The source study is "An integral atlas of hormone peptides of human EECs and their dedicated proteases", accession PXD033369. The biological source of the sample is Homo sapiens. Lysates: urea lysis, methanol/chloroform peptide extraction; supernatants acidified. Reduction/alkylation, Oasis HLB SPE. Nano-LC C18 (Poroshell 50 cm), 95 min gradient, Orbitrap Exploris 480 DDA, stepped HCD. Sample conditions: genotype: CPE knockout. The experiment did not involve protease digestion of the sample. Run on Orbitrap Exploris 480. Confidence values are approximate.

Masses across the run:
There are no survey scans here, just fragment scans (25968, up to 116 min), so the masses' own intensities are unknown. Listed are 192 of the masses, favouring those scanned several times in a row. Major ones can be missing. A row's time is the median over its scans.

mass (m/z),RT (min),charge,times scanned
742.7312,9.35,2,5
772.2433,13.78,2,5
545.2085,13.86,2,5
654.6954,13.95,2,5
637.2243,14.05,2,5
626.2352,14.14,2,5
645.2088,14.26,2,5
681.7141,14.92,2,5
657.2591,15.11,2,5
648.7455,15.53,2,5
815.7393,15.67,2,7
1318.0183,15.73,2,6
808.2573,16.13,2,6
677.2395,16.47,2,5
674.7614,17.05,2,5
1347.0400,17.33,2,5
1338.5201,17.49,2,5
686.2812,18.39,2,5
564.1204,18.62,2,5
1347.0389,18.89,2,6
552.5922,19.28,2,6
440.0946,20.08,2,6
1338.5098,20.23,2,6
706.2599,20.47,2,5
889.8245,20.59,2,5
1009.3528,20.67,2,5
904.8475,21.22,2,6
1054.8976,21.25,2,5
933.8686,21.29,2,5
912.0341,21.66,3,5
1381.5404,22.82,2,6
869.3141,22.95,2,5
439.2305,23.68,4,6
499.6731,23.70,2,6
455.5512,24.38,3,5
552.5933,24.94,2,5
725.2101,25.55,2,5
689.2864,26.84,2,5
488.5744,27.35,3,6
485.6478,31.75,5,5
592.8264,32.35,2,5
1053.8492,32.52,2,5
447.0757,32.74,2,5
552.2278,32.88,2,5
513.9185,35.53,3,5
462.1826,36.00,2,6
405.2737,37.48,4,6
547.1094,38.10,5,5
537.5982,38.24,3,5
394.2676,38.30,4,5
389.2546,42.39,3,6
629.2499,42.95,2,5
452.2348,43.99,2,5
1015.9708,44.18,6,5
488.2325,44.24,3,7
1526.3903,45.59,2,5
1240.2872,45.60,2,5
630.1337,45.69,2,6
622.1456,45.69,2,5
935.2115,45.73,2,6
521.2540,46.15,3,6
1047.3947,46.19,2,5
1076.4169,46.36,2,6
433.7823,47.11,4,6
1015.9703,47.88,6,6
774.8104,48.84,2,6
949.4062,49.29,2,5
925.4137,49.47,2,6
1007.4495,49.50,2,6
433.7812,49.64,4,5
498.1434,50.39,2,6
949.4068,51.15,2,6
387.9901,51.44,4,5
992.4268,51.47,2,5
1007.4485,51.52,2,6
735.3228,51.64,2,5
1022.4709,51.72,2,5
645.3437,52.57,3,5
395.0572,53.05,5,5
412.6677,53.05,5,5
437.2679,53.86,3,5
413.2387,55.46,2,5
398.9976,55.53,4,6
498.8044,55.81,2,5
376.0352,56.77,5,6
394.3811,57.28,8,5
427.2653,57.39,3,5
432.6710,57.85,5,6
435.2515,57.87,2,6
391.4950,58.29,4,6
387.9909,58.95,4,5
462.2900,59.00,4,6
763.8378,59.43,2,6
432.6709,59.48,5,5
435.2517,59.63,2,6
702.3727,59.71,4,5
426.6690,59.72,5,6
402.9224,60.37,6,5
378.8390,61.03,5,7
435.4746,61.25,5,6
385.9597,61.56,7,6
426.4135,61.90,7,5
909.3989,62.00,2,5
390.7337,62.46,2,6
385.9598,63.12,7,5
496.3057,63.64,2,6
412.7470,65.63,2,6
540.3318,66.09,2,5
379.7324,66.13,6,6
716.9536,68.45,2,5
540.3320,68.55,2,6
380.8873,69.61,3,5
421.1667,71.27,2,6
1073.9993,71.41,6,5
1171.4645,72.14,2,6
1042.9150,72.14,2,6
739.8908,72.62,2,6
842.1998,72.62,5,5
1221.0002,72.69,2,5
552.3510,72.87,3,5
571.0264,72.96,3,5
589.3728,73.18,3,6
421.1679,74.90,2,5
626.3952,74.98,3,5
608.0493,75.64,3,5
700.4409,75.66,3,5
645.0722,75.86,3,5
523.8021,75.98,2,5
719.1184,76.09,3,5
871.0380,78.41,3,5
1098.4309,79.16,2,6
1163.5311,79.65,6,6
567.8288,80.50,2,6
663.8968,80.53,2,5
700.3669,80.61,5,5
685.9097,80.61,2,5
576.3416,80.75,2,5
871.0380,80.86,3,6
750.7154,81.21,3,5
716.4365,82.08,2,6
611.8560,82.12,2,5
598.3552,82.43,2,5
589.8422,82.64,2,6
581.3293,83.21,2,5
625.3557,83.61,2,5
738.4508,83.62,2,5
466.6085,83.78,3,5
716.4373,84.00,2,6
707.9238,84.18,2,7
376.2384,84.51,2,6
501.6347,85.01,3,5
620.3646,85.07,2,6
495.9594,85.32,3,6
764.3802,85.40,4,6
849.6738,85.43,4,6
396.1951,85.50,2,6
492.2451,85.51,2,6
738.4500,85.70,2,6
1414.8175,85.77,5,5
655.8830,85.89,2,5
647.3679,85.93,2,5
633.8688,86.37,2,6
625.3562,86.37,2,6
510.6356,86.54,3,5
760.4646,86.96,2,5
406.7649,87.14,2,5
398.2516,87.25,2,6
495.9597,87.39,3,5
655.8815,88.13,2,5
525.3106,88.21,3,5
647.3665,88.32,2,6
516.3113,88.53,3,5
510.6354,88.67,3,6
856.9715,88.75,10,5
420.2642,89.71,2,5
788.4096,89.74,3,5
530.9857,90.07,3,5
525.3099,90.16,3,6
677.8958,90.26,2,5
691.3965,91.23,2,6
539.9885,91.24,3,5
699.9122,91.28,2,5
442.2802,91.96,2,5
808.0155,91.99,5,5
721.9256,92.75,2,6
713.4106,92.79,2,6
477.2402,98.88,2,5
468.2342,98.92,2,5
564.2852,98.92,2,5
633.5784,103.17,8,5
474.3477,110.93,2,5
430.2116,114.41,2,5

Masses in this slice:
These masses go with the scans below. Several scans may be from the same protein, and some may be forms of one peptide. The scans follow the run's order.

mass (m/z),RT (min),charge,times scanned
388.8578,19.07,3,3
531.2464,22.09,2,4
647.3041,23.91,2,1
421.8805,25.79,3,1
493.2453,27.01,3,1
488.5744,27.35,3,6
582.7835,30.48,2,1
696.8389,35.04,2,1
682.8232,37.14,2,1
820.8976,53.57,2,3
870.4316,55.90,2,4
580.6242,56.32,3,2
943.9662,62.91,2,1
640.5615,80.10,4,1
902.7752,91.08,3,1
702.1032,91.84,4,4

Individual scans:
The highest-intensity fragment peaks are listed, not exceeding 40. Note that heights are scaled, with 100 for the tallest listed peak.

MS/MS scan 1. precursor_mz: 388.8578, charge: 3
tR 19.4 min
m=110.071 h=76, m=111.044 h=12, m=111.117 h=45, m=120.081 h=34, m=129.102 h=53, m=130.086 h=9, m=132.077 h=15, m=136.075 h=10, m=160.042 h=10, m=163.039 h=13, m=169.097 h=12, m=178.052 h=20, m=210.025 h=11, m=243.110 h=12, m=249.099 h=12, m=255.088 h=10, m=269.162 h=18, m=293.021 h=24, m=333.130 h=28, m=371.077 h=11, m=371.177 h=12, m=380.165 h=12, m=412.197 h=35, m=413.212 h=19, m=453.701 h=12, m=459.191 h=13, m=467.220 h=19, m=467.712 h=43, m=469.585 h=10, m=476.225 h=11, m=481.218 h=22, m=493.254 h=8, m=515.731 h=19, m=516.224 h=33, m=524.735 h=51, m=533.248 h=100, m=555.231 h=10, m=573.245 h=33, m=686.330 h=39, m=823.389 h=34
Proposed peptide: VNQHLC(+57.02)GSHL
Confidence in the match: 99%
From: Insulin (INS, P01308) (or a close relative)
Explained peaks:
* 110.071 = Imm-H
* 243.110 = int(NQ)
* 269.162 = y2
* 380.165 = int(NQH)
* 412.197 = y7²⁺
* 413.212 = y4
* 467.220 = y8-H2O²⁺
* 467.712 = y8-NH3²⁺
* 476.225 = y8²⁺
* 493.254 = int(NQHL)
* 524.735 = y9-NH3²⁺
* 533.248 = y9²⁺
* 555.231 = y5-H2O
* 573.245 = y5
* 686.330 = y6
* 823.389 = y7

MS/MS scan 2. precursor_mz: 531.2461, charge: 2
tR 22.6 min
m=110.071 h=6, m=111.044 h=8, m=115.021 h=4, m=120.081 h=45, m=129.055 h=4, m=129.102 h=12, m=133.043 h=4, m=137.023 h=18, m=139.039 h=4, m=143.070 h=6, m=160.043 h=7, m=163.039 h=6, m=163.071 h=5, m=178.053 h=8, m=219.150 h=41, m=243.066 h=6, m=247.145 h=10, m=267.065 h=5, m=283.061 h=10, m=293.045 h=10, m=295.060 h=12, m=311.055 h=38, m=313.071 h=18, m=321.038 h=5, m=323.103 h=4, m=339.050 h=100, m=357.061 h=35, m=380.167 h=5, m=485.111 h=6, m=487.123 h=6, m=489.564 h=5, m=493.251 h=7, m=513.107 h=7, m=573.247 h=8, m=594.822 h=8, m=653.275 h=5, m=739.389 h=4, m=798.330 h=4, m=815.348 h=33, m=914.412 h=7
Proposed peptide: FVNQHLC(+57.02)GS
Confidence in the match: 98%
From: Insulin (INS, P01308) (or a close relative)
Explained peaks:
* 110.071 = Imm-H
* 120.081 = Imm-F
* 133.043 = Imm-C(cam)
* 163.071 = y2
* 219.150 = a2
* 247.145 = b2
* 323.103 = y3
* 380.167 = int(NQH)
* 493.251 = int(NQHL)
* 573.247 = y5
* 739.389 = b6
* 815.348 = y7
* 914.412 = y8

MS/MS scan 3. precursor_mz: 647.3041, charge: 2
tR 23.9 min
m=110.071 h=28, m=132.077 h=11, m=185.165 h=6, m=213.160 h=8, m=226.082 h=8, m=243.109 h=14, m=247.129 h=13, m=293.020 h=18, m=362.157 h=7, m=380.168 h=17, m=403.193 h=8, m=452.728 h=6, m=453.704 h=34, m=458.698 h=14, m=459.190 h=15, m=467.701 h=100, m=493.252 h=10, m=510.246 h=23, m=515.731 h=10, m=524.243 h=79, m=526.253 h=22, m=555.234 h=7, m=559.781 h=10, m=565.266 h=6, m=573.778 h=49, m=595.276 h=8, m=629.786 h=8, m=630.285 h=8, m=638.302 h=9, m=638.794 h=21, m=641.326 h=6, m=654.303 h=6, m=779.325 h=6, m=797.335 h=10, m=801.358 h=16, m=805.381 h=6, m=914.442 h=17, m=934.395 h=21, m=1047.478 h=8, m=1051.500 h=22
Proposed peptide: NQHLC(+57.02)GSHLVE
Confidence in the match: 99%
From: Insulin (INS, P01308) (or a close relative)
Explained peaks:
* 110.071 = Imm-H
* 185.165 = int(LV-CO)
* 213.160 = int(LV)
* 226.082 = b2-NH3
* 243.109 = b2
* 247.129 = y2
* 362.157 = b3-H2O
* 380.168 = b3
* 458.698 = b8-H2O²⁺
* 459.190 = b8-NH3²⁺
* 467.701 = b8²⁺
* 493.252 = b4
* 515.731 = b9-NH3²⁺
* 524.243 = b9²⁺
* 526.253 = y9²⁺
* 565.266 = b10-NH3²⁺
* 573.778 = b10²⁺
* 638.302 = p-H2O²⁺
* 638.794 = p-NH3²⁺
* 641.326 = y6
* 779.325 = b7-H2O
* 797.335 = b7
* 801.358 = y7
* 914.442 = y8
* 934.395 = b8
* 1047.478 = b9
* 1051.500 = y9

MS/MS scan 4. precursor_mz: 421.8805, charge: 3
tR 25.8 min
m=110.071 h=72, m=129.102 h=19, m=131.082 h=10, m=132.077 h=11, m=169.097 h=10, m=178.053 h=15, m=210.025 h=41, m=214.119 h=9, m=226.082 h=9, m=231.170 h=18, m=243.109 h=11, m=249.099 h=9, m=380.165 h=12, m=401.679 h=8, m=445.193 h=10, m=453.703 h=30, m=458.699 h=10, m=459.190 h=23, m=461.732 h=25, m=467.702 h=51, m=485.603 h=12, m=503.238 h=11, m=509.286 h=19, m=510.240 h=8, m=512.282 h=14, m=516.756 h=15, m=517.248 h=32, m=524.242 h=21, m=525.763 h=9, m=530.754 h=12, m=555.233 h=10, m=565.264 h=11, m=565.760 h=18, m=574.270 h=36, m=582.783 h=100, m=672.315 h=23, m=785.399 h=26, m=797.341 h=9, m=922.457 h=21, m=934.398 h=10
Compared with scan 1, this peptide measures about 99.07 Da heavier. Moved by the same mass, divided by the ion's charge: that scan's y4 to 512.282 (y5 here), y5 to 672.315 (y6 here), y6 to 785.399 (y7 here), y7 to 922.457 (y8 here), y7²⁺ to 461.732 (y8²⁺ here).
Proposed peptide: VNQHLC(+57.02)GSHLV
Confidence in the match: 99%
From: Insulin (INS, P01308) (or a close relative)
Explained peaks:
* 110.071 = Imm-H
* 214.119 = b2
* 231.170 = y2
* 243.109 = int(NQ)
* 380.165 = int(NQH)
* 461.732 = y8²⁺
* 512.282 = y5
* 516.756 = y9-H2O²⁺
* 517.248 = y9-NH3²⁺
* 525.763 = y9²⁺
* 565.264 = b10-NH3²⁺
* 574.270 = y10-NH3²⁺
* 582.783 = y10²⁺
* 672.315 = y6
* 785.399 = y7
* 922.457 = y8

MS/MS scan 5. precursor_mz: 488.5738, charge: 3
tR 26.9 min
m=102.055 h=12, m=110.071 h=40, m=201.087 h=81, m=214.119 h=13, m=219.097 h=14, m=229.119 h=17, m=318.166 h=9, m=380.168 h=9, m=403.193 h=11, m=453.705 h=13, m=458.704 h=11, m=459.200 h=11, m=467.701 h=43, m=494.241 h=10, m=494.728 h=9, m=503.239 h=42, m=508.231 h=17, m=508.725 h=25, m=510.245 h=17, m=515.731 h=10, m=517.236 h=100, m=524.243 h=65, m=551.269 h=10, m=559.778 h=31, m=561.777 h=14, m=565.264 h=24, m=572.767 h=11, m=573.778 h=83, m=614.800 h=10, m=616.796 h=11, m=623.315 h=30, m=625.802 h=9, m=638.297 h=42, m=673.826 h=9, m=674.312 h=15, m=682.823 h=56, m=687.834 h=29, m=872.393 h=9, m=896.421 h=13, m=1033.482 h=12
Relative to scan 4, the neutral mass is about 200.08 Da heavier. Shared peaks include that scan's b2. Moved by the same mass, divided by the ion's charge: that scan's y6 to 872.393 (y8 here), y8²⁺ to 561.777 (y10²⁺ here), y9²⁺ to 625.802 (y11²⁺ here), y10²⁺ to 682.823 (y12²⁺ here).
Proposed peptide: VNQHLC(+57.02)GSHLVEA
Confidence in the match: 99%
From: Insulin (INS, P01308) (or a close relative)
Explained peaks:
* 102.055 = Imm-E
* 110.071 = Imm-H
* 201.087 = y2-H2O
* 214.119 = b2
* 219.097 = y2
* 229.119 = int(VE)
* 318.166 = y3
* 380.168 = int(NQH)
* 508.231 = b9-H2O²⁺
* 508.725 = b9-NH3²⁺
* 517.236 = b9²⁺
* 561.777 = y10²⁺
* 565.264 = b10-NH3²⁺
* 573.778 = b10²⁺
* 614.800 = b11-NH3²⁺
* 616.796 = y11-H2O²⁺
* 623.315 = b11²⁺
* 625.802 = y11²⁺
* 673.826 = y12-H2O²⁺
* 674.312 = y12-NH3²⁺
* 682.823 = y12²⁺
* 687.834 = b12²⁺
* 872.393 = y8

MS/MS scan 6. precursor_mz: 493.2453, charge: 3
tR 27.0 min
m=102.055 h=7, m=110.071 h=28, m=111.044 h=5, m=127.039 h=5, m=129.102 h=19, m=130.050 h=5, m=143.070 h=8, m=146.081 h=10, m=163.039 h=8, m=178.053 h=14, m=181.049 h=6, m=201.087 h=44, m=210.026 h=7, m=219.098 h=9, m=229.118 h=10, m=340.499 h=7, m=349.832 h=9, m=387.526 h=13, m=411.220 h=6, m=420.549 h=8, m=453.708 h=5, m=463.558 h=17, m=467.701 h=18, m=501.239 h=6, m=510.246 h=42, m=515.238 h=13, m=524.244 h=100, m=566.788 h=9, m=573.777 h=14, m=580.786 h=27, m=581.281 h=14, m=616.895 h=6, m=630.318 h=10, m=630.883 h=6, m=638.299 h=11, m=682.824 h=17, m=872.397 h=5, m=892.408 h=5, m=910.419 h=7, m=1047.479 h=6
Against scan 3, this peptide measures about 184.12 Da heavier. The peaks in common include that scan's b8²⁺, b9, b9²⁺ and b10²⁺.
Proposed peptide: NQHLC(+57.02)GSHLVEAL
Confidence in the match: 90%
From: Insulin (INS, P01308) (or a close relative)
Explained peaks:
* 102.055 = Imm-E
* 110.071 = Imm-H
* 467.701 = b8²⁺
* 515.238 = b9-H2O²⁺
* 524.244 = b9²⁺
* 573.777 = b10²⁺
* 638.299 = b11²⁺
* 1047.479 = b9

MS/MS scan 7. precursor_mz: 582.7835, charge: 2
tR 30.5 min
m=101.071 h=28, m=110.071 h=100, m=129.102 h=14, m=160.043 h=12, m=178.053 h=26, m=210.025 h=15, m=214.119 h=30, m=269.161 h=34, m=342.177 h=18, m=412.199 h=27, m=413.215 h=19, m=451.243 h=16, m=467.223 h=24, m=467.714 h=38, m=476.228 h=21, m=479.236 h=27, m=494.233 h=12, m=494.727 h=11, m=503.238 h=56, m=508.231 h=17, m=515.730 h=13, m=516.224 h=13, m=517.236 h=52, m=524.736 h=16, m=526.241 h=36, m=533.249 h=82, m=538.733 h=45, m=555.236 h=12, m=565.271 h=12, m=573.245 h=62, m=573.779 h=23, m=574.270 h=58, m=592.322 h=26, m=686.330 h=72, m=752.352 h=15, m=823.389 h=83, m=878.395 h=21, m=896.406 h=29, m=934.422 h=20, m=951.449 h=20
Same neutral mass as scan 1, in a different charge state, but 11 min later. Shared peaks include that scan's y2, y4, y5, y6, y7, y7²⁺, y8²⁺ and y9²⁺.
Proposed peptide: VNQHLC(+57.02)GSHL
Confidence in the match: 99%
From: Insulin (INS, P01308) (or a close relative)
Explained peaks:
* 101.071 = Imm-Q
* 110.071 = Imm-H
* 214.119 = b2
* 269.161 = y2
* 342.177 = b3
* 412.199 = y7²⁺
* 413.215 = y4
* 451.243 = a4
* 467.223 = y8-H2O²⁺
* 467.714 = y8-NH3²⁺
* 476.228 = y8²⁺
* 479.236 = b4
* 508.231 = b9-H2O²⁺
* 517.236 = b9²⁺
* 524.736 = y9-NH3²⁺
* 533.249 = y9²⁺
* 555.236 = y5-H2O
* 573.245 = y5
* 573.779 = p-H2O²⁺
* 574.270 = p-NH3²⁺
* 592.322 = b5
* 686.330 = y6
* 752.352 = b6
* 823.389 = y7
* 878.395 = b8-H2O
* 896.406 = b8
* 934.422 = y8-NH3
* 951.449 = y8

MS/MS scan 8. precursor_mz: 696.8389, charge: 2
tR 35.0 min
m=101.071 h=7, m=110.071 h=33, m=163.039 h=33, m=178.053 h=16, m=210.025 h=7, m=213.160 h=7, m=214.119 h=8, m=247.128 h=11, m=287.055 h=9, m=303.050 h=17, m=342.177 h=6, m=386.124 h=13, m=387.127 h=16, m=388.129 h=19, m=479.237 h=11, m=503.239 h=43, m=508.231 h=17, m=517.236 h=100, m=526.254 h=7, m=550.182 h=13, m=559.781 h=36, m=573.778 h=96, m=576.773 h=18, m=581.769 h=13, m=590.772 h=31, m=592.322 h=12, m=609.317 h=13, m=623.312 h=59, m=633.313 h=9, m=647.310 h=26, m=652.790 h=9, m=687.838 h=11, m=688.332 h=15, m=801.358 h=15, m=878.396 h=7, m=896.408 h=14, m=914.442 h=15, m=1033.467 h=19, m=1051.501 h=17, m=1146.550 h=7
Against scan 5, the neutral mass is about 71.04 Da lighter. The peaks in common include scan 5's b2, b9²⁺, b10²⁺ and b11²⁺. Shifted by that mass, divided by the ion's charge: that scan's y3 to 247.128 (y2 here), y8 to 801.358 (y7 here), y10²⁺ to 526.254 (y9²⁺ here), y12²⁺ to 647.310 (y11²⁺ here).
Proposed peptide: VNQHLC(+57.02)GSHLVE
Confidence in the match: 99%
From: Insulin (INS, P01308) (or a close relative)
Explained peaks:
* 101.071 = Imm-Q
* 110.071 = Imm-H
* 213.160 = int(LV)
* 214.119 = b2
* 247.128 = y2
* 342.177 = b3
* 479.237 = b4
* 508.231 = b9-H2O²⁺
* 517.236 = b9²⁺
* 526.254 = y9²⁺
* 573.778 = b10²⁺
* 581.769 = y10-NH3²⁺
* 592.322 = b5
* 623.312 = b11²⁺
* 647.310 = y11²⁺
* 687.838 = p-H2O²⁺
* 688.332 = p-NH3²⁺
* 801.358 = y7
* 878.396 = b8-H2O
* 896.408 = b8
* 914.442 = y8
* 1033.467 = b9
* 1051.501 = y9
* 1146.550 = b10

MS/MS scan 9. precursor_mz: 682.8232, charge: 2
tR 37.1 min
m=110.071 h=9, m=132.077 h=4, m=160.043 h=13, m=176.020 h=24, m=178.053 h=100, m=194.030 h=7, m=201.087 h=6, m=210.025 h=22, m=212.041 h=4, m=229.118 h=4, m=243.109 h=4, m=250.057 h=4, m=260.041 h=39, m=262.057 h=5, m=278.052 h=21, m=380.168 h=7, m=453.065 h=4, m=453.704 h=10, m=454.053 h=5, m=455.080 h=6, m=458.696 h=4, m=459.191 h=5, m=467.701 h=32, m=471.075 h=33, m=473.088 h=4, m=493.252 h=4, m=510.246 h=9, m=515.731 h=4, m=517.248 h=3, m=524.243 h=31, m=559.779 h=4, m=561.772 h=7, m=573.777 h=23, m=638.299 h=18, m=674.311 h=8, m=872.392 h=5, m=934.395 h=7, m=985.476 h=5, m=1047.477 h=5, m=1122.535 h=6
Against scan 3, the neutral mass is about 71.04 Da heavier. The peaks in common include that scan's b2, b3, b4, b8, b8²⁺, b9, b9²⁺ and b10²⁺. Shifted by that mass, divided by the ion's charge: that scan's y7 to 872.392 (y8 here), y8 to 985.476 (y9 here), y9 to 1122.535 (y10 here), y9²⁺ to 561.772 (y10²⁺ here).
Proposed peptide: NQHLC(+57.02)GSHLVEA
Confidence in the match: 99%
From: Insulin (INS, P01308) (or a close relative)
Explained peaks:
* 110.071 = Imm-H
* 201.087 = y2-H2O
* 243.109 = b2
* 380.168 = b3
* 458.696 = b8-H2O²⁺
* 459.191 = b8-NH3²⁺
* 467.701 = b8²⁺
* 493.252 = b4
* 515.731 = b9-NH3²⁺
* 524.243 = b9²⁺
* 561.772 = y10²⁺
* 573.777 = b10²⁺
* 638.299 = b11²⁺
* 674.311 = p-NH3²⁺
* 872.392 = y8
* 934.395 = b8
* 985.476 = y9
* 1047.477 = b9
* 1122.535 = y10

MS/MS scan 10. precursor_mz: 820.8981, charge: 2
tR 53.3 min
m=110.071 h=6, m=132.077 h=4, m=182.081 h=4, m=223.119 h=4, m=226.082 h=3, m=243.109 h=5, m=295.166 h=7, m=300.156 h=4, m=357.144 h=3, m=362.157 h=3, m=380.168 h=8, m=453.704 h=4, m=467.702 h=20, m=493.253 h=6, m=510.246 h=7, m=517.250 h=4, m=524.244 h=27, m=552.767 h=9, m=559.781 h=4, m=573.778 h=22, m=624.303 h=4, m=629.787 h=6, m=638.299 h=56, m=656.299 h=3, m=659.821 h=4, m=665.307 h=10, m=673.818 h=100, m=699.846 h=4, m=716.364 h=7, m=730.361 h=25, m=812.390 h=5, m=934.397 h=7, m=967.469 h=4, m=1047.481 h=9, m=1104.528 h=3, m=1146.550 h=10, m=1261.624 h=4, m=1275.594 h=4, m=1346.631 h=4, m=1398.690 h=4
Compared with scan 6, this peptide measures about 163.07 Da heavier. The peaks in common include scan 6's b8²⁺, b9, b9²⁺, b10²⁺ and b11²⁺.
Proposed peptide: NQHLC(+57.02)GSHLVEALY
Confidence in the match: 99%
From: Insulin (INS, P01308) (or a close relative)
Explained peaks:
* 110.071 = Imm-H
* 182.081 = y1
* 226.082 = b2-NH3
* 243.109 = b2
* 295.166 = y2
* 300.156 = int(VEA)
* 362.157 = b3-H2O
* 380.168 = b3
* 467.702 = b8²⁺
* 493.253 = b4
* 524.244 = b9²⁺
* 573.778 = b10²⁺
* 629.787 = b11-NH3²⁺
* 638.299 = b11²⁺
* 665.307 = b12-NH3²⁺
* 673.818 = b12²⁺
* 699.846 = y12²⁺
* 730.361 = b13²⁺
* 812.390 = p-NH3²⁺
* 934.397 = b8
* 1047.481 = b9
* 1146.550 = b10
* 1261.624 = y11
* 1275.594 = b11
* 1346.631 = b12
* 1398.690 = y12

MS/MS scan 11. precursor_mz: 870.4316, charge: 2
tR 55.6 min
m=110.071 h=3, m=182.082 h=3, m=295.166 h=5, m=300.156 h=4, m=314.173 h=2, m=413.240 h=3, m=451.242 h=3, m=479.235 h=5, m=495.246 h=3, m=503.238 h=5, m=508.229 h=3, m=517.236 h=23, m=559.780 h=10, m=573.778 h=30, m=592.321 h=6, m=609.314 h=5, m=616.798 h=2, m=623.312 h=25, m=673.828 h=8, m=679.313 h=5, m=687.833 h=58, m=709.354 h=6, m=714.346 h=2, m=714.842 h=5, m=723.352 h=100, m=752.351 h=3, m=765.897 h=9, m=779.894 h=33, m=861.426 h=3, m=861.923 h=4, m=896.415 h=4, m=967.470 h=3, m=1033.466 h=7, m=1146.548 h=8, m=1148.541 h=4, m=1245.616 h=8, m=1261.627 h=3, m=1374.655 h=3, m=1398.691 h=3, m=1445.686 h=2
Against scan 10, this peptide measures about 99.07 Da heavier. Shared peaks include that scan's y1, y2, y11 and y12. Moved by the same mass, divided by the ion's charge: scan 10's b3 to 479.235 (b4 here), b4 to 592.321 (b5 here), b8 to 1033.466 (b9 here), b8²⁺ to 517.236 (b9²⁺ here), b9 to 1146.548 (b10 here).
Proposed peptide: VNQHLC(+57.02)GSHLVEALY
Confidence in the match: 99%
From: Insulin (INS, P01308) (or a close relative)
Explained peaks:
* 110.071 = Imm-H
* 182.082 = y1
* 295.166 = y2
* 300.156 = int(VEA)
* 314.173 = int(EAL)
* 413.240 = int(LVEA)
* 451.242 = a4
* 479.235 = b4
* 495.246 = y4
* 508.229 = b9-H2O²⁺
* 517.236 = b9²⁺
* 573.778 = b10²⁺
* 592.321 = b5
* 623.312 = b11²⁺
* 679.313 = b12-NH3²⁺
* 687.833 = b12²⁺
* 714.346 = b13-H2O²⁺
* 714.842 = b13-NH3²⁺
* 723.352 = b13²⁺
* 752.351 = b6
* 779.894 = b14²⁺
* 861.426 = p-H2O²⁺
* 861.923 = p-NH3²⁺
* 1033.466 = b9
* 1146.548 = b10
* 1148.541 = y10
* 1245.616 = b11
* 1261.627 = y11
* 1374.655 = b12
* 1398.691 = y12
* 1445.686 = b13

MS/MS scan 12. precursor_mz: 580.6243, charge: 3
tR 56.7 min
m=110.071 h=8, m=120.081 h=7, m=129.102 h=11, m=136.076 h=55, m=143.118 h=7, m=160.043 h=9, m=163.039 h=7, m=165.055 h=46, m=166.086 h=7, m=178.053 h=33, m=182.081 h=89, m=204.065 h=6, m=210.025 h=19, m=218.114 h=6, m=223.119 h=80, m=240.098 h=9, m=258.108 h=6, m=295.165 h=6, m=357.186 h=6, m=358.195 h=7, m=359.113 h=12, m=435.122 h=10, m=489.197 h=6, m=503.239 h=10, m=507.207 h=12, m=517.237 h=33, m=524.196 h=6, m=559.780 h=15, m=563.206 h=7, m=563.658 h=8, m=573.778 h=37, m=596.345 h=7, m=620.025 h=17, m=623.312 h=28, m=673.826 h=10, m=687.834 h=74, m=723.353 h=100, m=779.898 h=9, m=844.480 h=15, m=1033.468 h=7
The same neutral mass as scan 11, at another charge. The peaks in common include scan 11's b9²⁺, b10²⁺, b11²⁺, b12²⁺, b13²⁺, b14²⁺, y1 and y2.
Proposed peptide: VNQHLC(+57.02)GSHLVEALY
Confidence in the match: 90%
From: Insulin (INS, P01308) (or a close relative)
Explained peaks:
* 110.071 = Imm-H
* 136.076 = Imm-Y
* 182.081 = y1
* 295.165 = y2
* 517.237 = b9²⁺
* 573.778 = b10²⁺
* 623.312 = b11²⁺
* 687.834 = b12²⁺
* 723.353 = b13²⁺
* 779.898 = b14²⁺
* 1033.468 = b9

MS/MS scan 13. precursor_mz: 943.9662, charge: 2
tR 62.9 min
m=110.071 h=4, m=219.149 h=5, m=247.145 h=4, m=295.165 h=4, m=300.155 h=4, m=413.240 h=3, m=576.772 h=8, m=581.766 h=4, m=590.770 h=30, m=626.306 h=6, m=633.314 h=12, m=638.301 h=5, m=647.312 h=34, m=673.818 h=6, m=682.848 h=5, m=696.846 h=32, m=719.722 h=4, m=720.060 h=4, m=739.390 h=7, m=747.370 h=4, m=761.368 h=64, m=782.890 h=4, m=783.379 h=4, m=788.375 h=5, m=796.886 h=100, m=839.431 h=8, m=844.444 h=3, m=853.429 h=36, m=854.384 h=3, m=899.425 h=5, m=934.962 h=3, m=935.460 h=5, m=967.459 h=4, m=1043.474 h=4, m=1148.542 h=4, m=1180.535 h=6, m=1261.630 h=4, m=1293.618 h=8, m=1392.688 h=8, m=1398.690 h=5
Compared with scan 12, the neutral mass is about 147.07 Da heavier. Shared peaks include scan 12's y2. Shifted by that mass, divided by the ion's charge: that scan's b9 to 1180.535 (b10 here), b9²⁺ to 590.770 (b10²⁺ here), b10²⁺ to 647.312 (b11²⁺ here), b11²⁺ to 696.846 (b12²⁺ here), b12²⁺ to 761.368 (b13²⁺ here).
Proposed peptide: FVNQHLC(+57.02)GSHLVEALY
Confidence in the match: 99%
From: Insulin (INS, P01308) (or a close relative)
Explained peaks:
* 110.071 = Imm-H
* 219.149 = a2
* 247.145 = b2
* 295.165 = y2
* 300.155 = int(VEA)
* 413.240 = int(LVEA)
* 581.766 = b10-H2O²⁺
* 590.770 = b10²⁺
* 626.306 = b5
* 638.301 = b11-H2O²⁺
* 647.312 = b11²⁺
* 696.846 = b12²⁺
* 739.390 = b6
* 761.368 = b13²⁺
* 788.375 = b14-NH3²⁺
* 796.886 = b14²⁺
* 853.429 = b15²⁺
* 899.425 = b7
* 934.962 = p-H2O²⁺
* 935.460 = p-NH3²⁺
* 1043.474 = b9
* 1148.542 = y10
* 1180.535 = b10
* 1261.630 = y11
* 1293.618 = b11
* 1392.688 = b12
* 1398.690 = y12

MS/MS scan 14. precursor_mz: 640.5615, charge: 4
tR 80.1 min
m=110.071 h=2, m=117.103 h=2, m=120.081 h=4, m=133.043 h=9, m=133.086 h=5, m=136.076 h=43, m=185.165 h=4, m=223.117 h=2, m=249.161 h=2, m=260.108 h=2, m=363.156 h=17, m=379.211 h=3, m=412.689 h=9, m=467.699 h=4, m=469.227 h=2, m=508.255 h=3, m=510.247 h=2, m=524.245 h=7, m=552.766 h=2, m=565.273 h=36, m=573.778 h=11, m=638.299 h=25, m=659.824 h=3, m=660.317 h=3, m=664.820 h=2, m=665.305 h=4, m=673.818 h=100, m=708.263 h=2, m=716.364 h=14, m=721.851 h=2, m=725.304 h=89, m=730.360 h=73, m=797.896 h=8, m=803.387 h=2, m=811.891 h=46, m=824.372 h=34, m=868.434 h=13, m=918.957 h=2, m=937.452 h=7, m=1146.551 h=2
Relative to scan 10, this peptide measures about 918.44 Da heavier. Shared peaks include scan 10's b8²⁺, b9²⁺, b10, b10²⁺, b11²⁺, b12²⁺ and b13²⁺.
Proposed peptide: NQHLC(+57.02)GSHLVEALYLVC(+57.02)GERGF
Confidence in the match: 99%
From: Insulin (INS, P01308) (or a close relative)
Explained peaks:
* 110.071 = Imm-H
* 120.081 = Imm-F
* 133.043 = Imm-C(cam)
* 136.076 = Imm-Y
* 260.108 = int(VC(+57.02))
* 363.156 = y6²⁺
* 379.211 = y3
* 412.689 = y7²⁺
* 467.699 = b8²⁺
* 469.227 = y8²⁺
* 508.255 = y4
* 524.245 = b9²⁺
* 565.273 = y5
* 573.778 = b10²⁺
* 638.299 = b11²⁺
* 665.305 = b12-NH3²⁺
* 673.818 = b12²⁺
* 721.851 = b13-NH3²⁺
* 725.304 = y6
* 730.360 = b13²⁺
* 811.891 = b14²⁺
* 824.372 = y7
* 868.434 = b15²⁺
* 937.452 = y8
* 1146.551 = b10

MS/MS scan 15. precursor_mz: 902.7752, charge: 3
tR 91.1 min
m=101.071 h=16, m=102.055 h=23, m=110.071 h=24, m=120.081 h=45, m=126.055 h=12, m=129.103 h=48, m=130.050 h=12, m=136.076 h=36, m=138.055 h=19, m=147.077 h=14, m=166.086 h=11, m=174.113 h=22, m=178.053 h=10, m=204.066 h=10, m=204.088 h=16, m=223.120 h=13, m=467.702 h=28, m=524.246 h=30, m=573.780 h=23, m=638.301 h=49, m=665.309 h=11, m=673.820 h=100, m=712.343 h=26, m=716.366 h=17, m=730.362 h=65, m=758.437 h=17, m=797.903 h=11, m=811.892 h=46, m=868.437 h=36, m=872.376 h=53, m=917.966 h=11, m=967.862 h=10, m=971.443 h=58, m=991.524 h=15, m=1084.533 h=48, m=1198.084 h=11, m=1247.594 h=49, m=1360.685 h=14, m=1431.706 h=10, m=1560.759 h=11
Relative to scan 14, this peptide measures about 147.09 Da heavier. Recurring here: scan 14's b8²⁺, b9²⁺, b10²⁺, b11²⁺, b12²⁺, b13²⁺, b14²⁺ and b15²⁺. Shifted by that mass: scan 14's y6 to 872.376 (y7 here), y7 to 971.443 (y8 here), y8 to 1084.533 (y9 here).
Proposed peptide: NQHLC(+57.02)GSHLVEALYLVC(+57.02)GERGFF
Confidence in the match: 99%
From: Insulin (INS, P01308) (or a close relative)
Explained peaks:
* 101.071 = Imm-Q
* 102.055 = Imm-E
* 110.071 = Imm-H
* 120.081 = Imm-F
* 136.076 = Imm-Y
* 166.086 = y1
* 467.702 = b8²⁺
* 524.246 = b9²⁺
* 573.780 = b10²⁺
* 638.301 = b11²⁺
* 665.309 = b12-NH3²⁺
* 673.820 = b12²⁺
* 712.343 = y6
* 716.366 = y12²⁺
* 730.362 = b13²⁺
* 811.892 = b14²⁺
* 868.437 = b15²⁺
* 872.376 = y7
* 917.966 = b16²⁺
* 971.443 = y8
* 1084.533 = y9
* 1247.594 = y10
* 1360.685 = y11
* 1431.706 = y12
* 1560.759 = y13

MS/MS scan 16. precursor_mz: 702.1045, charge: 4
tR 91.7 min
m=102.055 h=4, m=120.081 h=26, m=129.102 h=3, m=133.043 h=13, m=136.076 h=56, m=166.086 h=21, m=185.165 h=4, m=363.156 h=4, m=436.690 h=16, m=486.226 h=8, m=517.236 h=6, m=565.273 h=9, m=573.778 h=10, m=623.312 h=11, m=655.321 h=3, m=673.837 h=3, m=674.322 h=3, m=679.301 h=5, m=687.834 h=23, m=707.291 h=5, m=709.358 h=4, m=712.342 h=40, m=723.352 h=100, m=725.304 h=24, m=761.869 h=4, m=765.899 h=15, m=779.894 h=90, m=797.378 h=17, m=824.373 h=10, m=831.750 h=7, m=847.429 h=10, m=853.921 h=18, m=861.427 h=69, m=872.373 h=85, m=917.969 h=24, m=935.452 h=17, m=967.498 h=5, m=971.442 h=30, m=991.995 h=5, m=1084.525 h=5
Compared with scan 15, the neutral mass is about 99.09 Da heavier. The peaks in common include that scan's y1, y6, y7, y8 and y9. Shifted by that mass, divided by the ion's charge: that scan's b8²⁺ to 517.236 (b9²⁺ here), b9²⁺ to 573.778 (b10²⁺ here), b10²⁺ to 623.312 (b11²⁺ here), b11²⁺ to 687.834 (b12²⁺ here), b12²⁺ to 723.352 (b13²⁺ here).
Proposed peptide: VNQHLC(+57.02)GSHLVEALYLVC(+57.02)GERGFF
Confidence in the match: 90%
From: Insulin (INS, P01308) (or a close relative)
Explained peaks:
* 102.055 = Imm-E
* 120.081 = Imm-F
* 133.043 = Imm-C(cam)
* 136.076 = Imm-Y
* 166.086 = y1
* 436.690 = y7²⁺
* 486.226 = y8²⁺
* 517.236 = b9²⁺
* 573.778 = b10²⁺
* 623.312 = b11²⁺
* 655.321 = y5
* 687.834 = b12²⁺
* 712.342 = y6
* 723.352 = b13²⁺
* 779.894 = b14²⁺
* 831.750 = b22³⁺
* 861.427 = b15²⁺
* 872.373 = y7
* 917.969 = b16²⁺
* 967.498 = b17²⁺
* 971.442 = y8
* 1084.525 = y9

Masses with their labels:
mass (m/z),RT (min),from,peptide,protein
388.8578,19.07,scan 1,VNQHLC(+57.02)GSHL,INS (or a close relative)
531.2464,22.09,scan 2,FVNQHLC(+57.02)GS,INS (or a close relative)
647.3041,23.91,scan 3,NQHLC(+57.02)GSHLVE,INS (or a close relative)
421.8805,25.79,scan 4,VNQHLC(+57.02)GSHLV,INS (or a close relative)
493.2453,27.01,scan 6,NQHLC(+57.02)GSHLVEAL,INS (or a close relative)
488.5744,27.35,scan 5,VNQHLC(+57.02)GSHLVEA,INS (or a close relative)
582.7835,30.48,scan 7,VNQHLC(+57.02)GSHL,INS (or a close relative)
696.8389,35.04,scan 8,VNQHLC(+57.02)GSHLVE,INS (or a close relative)
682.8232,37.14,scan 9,NQHLC(+57.02)GSHLVEA,INS (or a close relative)
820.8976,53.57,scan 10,NQHLC(+57.02)GSHLVEALY,INS (or a close relative)
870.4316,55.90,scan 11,VNQHLC(+57.02)GSHLVEALY,INS (or a close relative)
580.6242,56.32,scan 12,VNQHLC(+57.02)GSHLVEALY,INS (or a close relative)
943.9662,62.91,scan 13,FVNQHLC(+57.02)GSHLVEALY,INS (or a close relative)
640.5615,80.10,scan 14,NQHLC(+57.02)GSHLVEALYLVC(+57.02)GERGF,INS (or a close relative)
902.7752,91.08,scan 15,NQHLC(+57.02)GSHLVEALYLVC(+57.02)GERGFF,INS (or a close relative)
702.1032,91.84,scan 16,VNQHLC(+57.02)GSHLVEALYLVC(+57.02)GERGFF,INS (or a close relative)

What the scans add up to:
- Scans 1, 2, 3, 4, 5, 6, 7, 8, 9, 10, 11, 12, 13, 14, 15 and 16: 14 peptides of Insulin (INS, P01308). These scans cover residues 25-49 of its 110 residues. Each could also come from a close relative.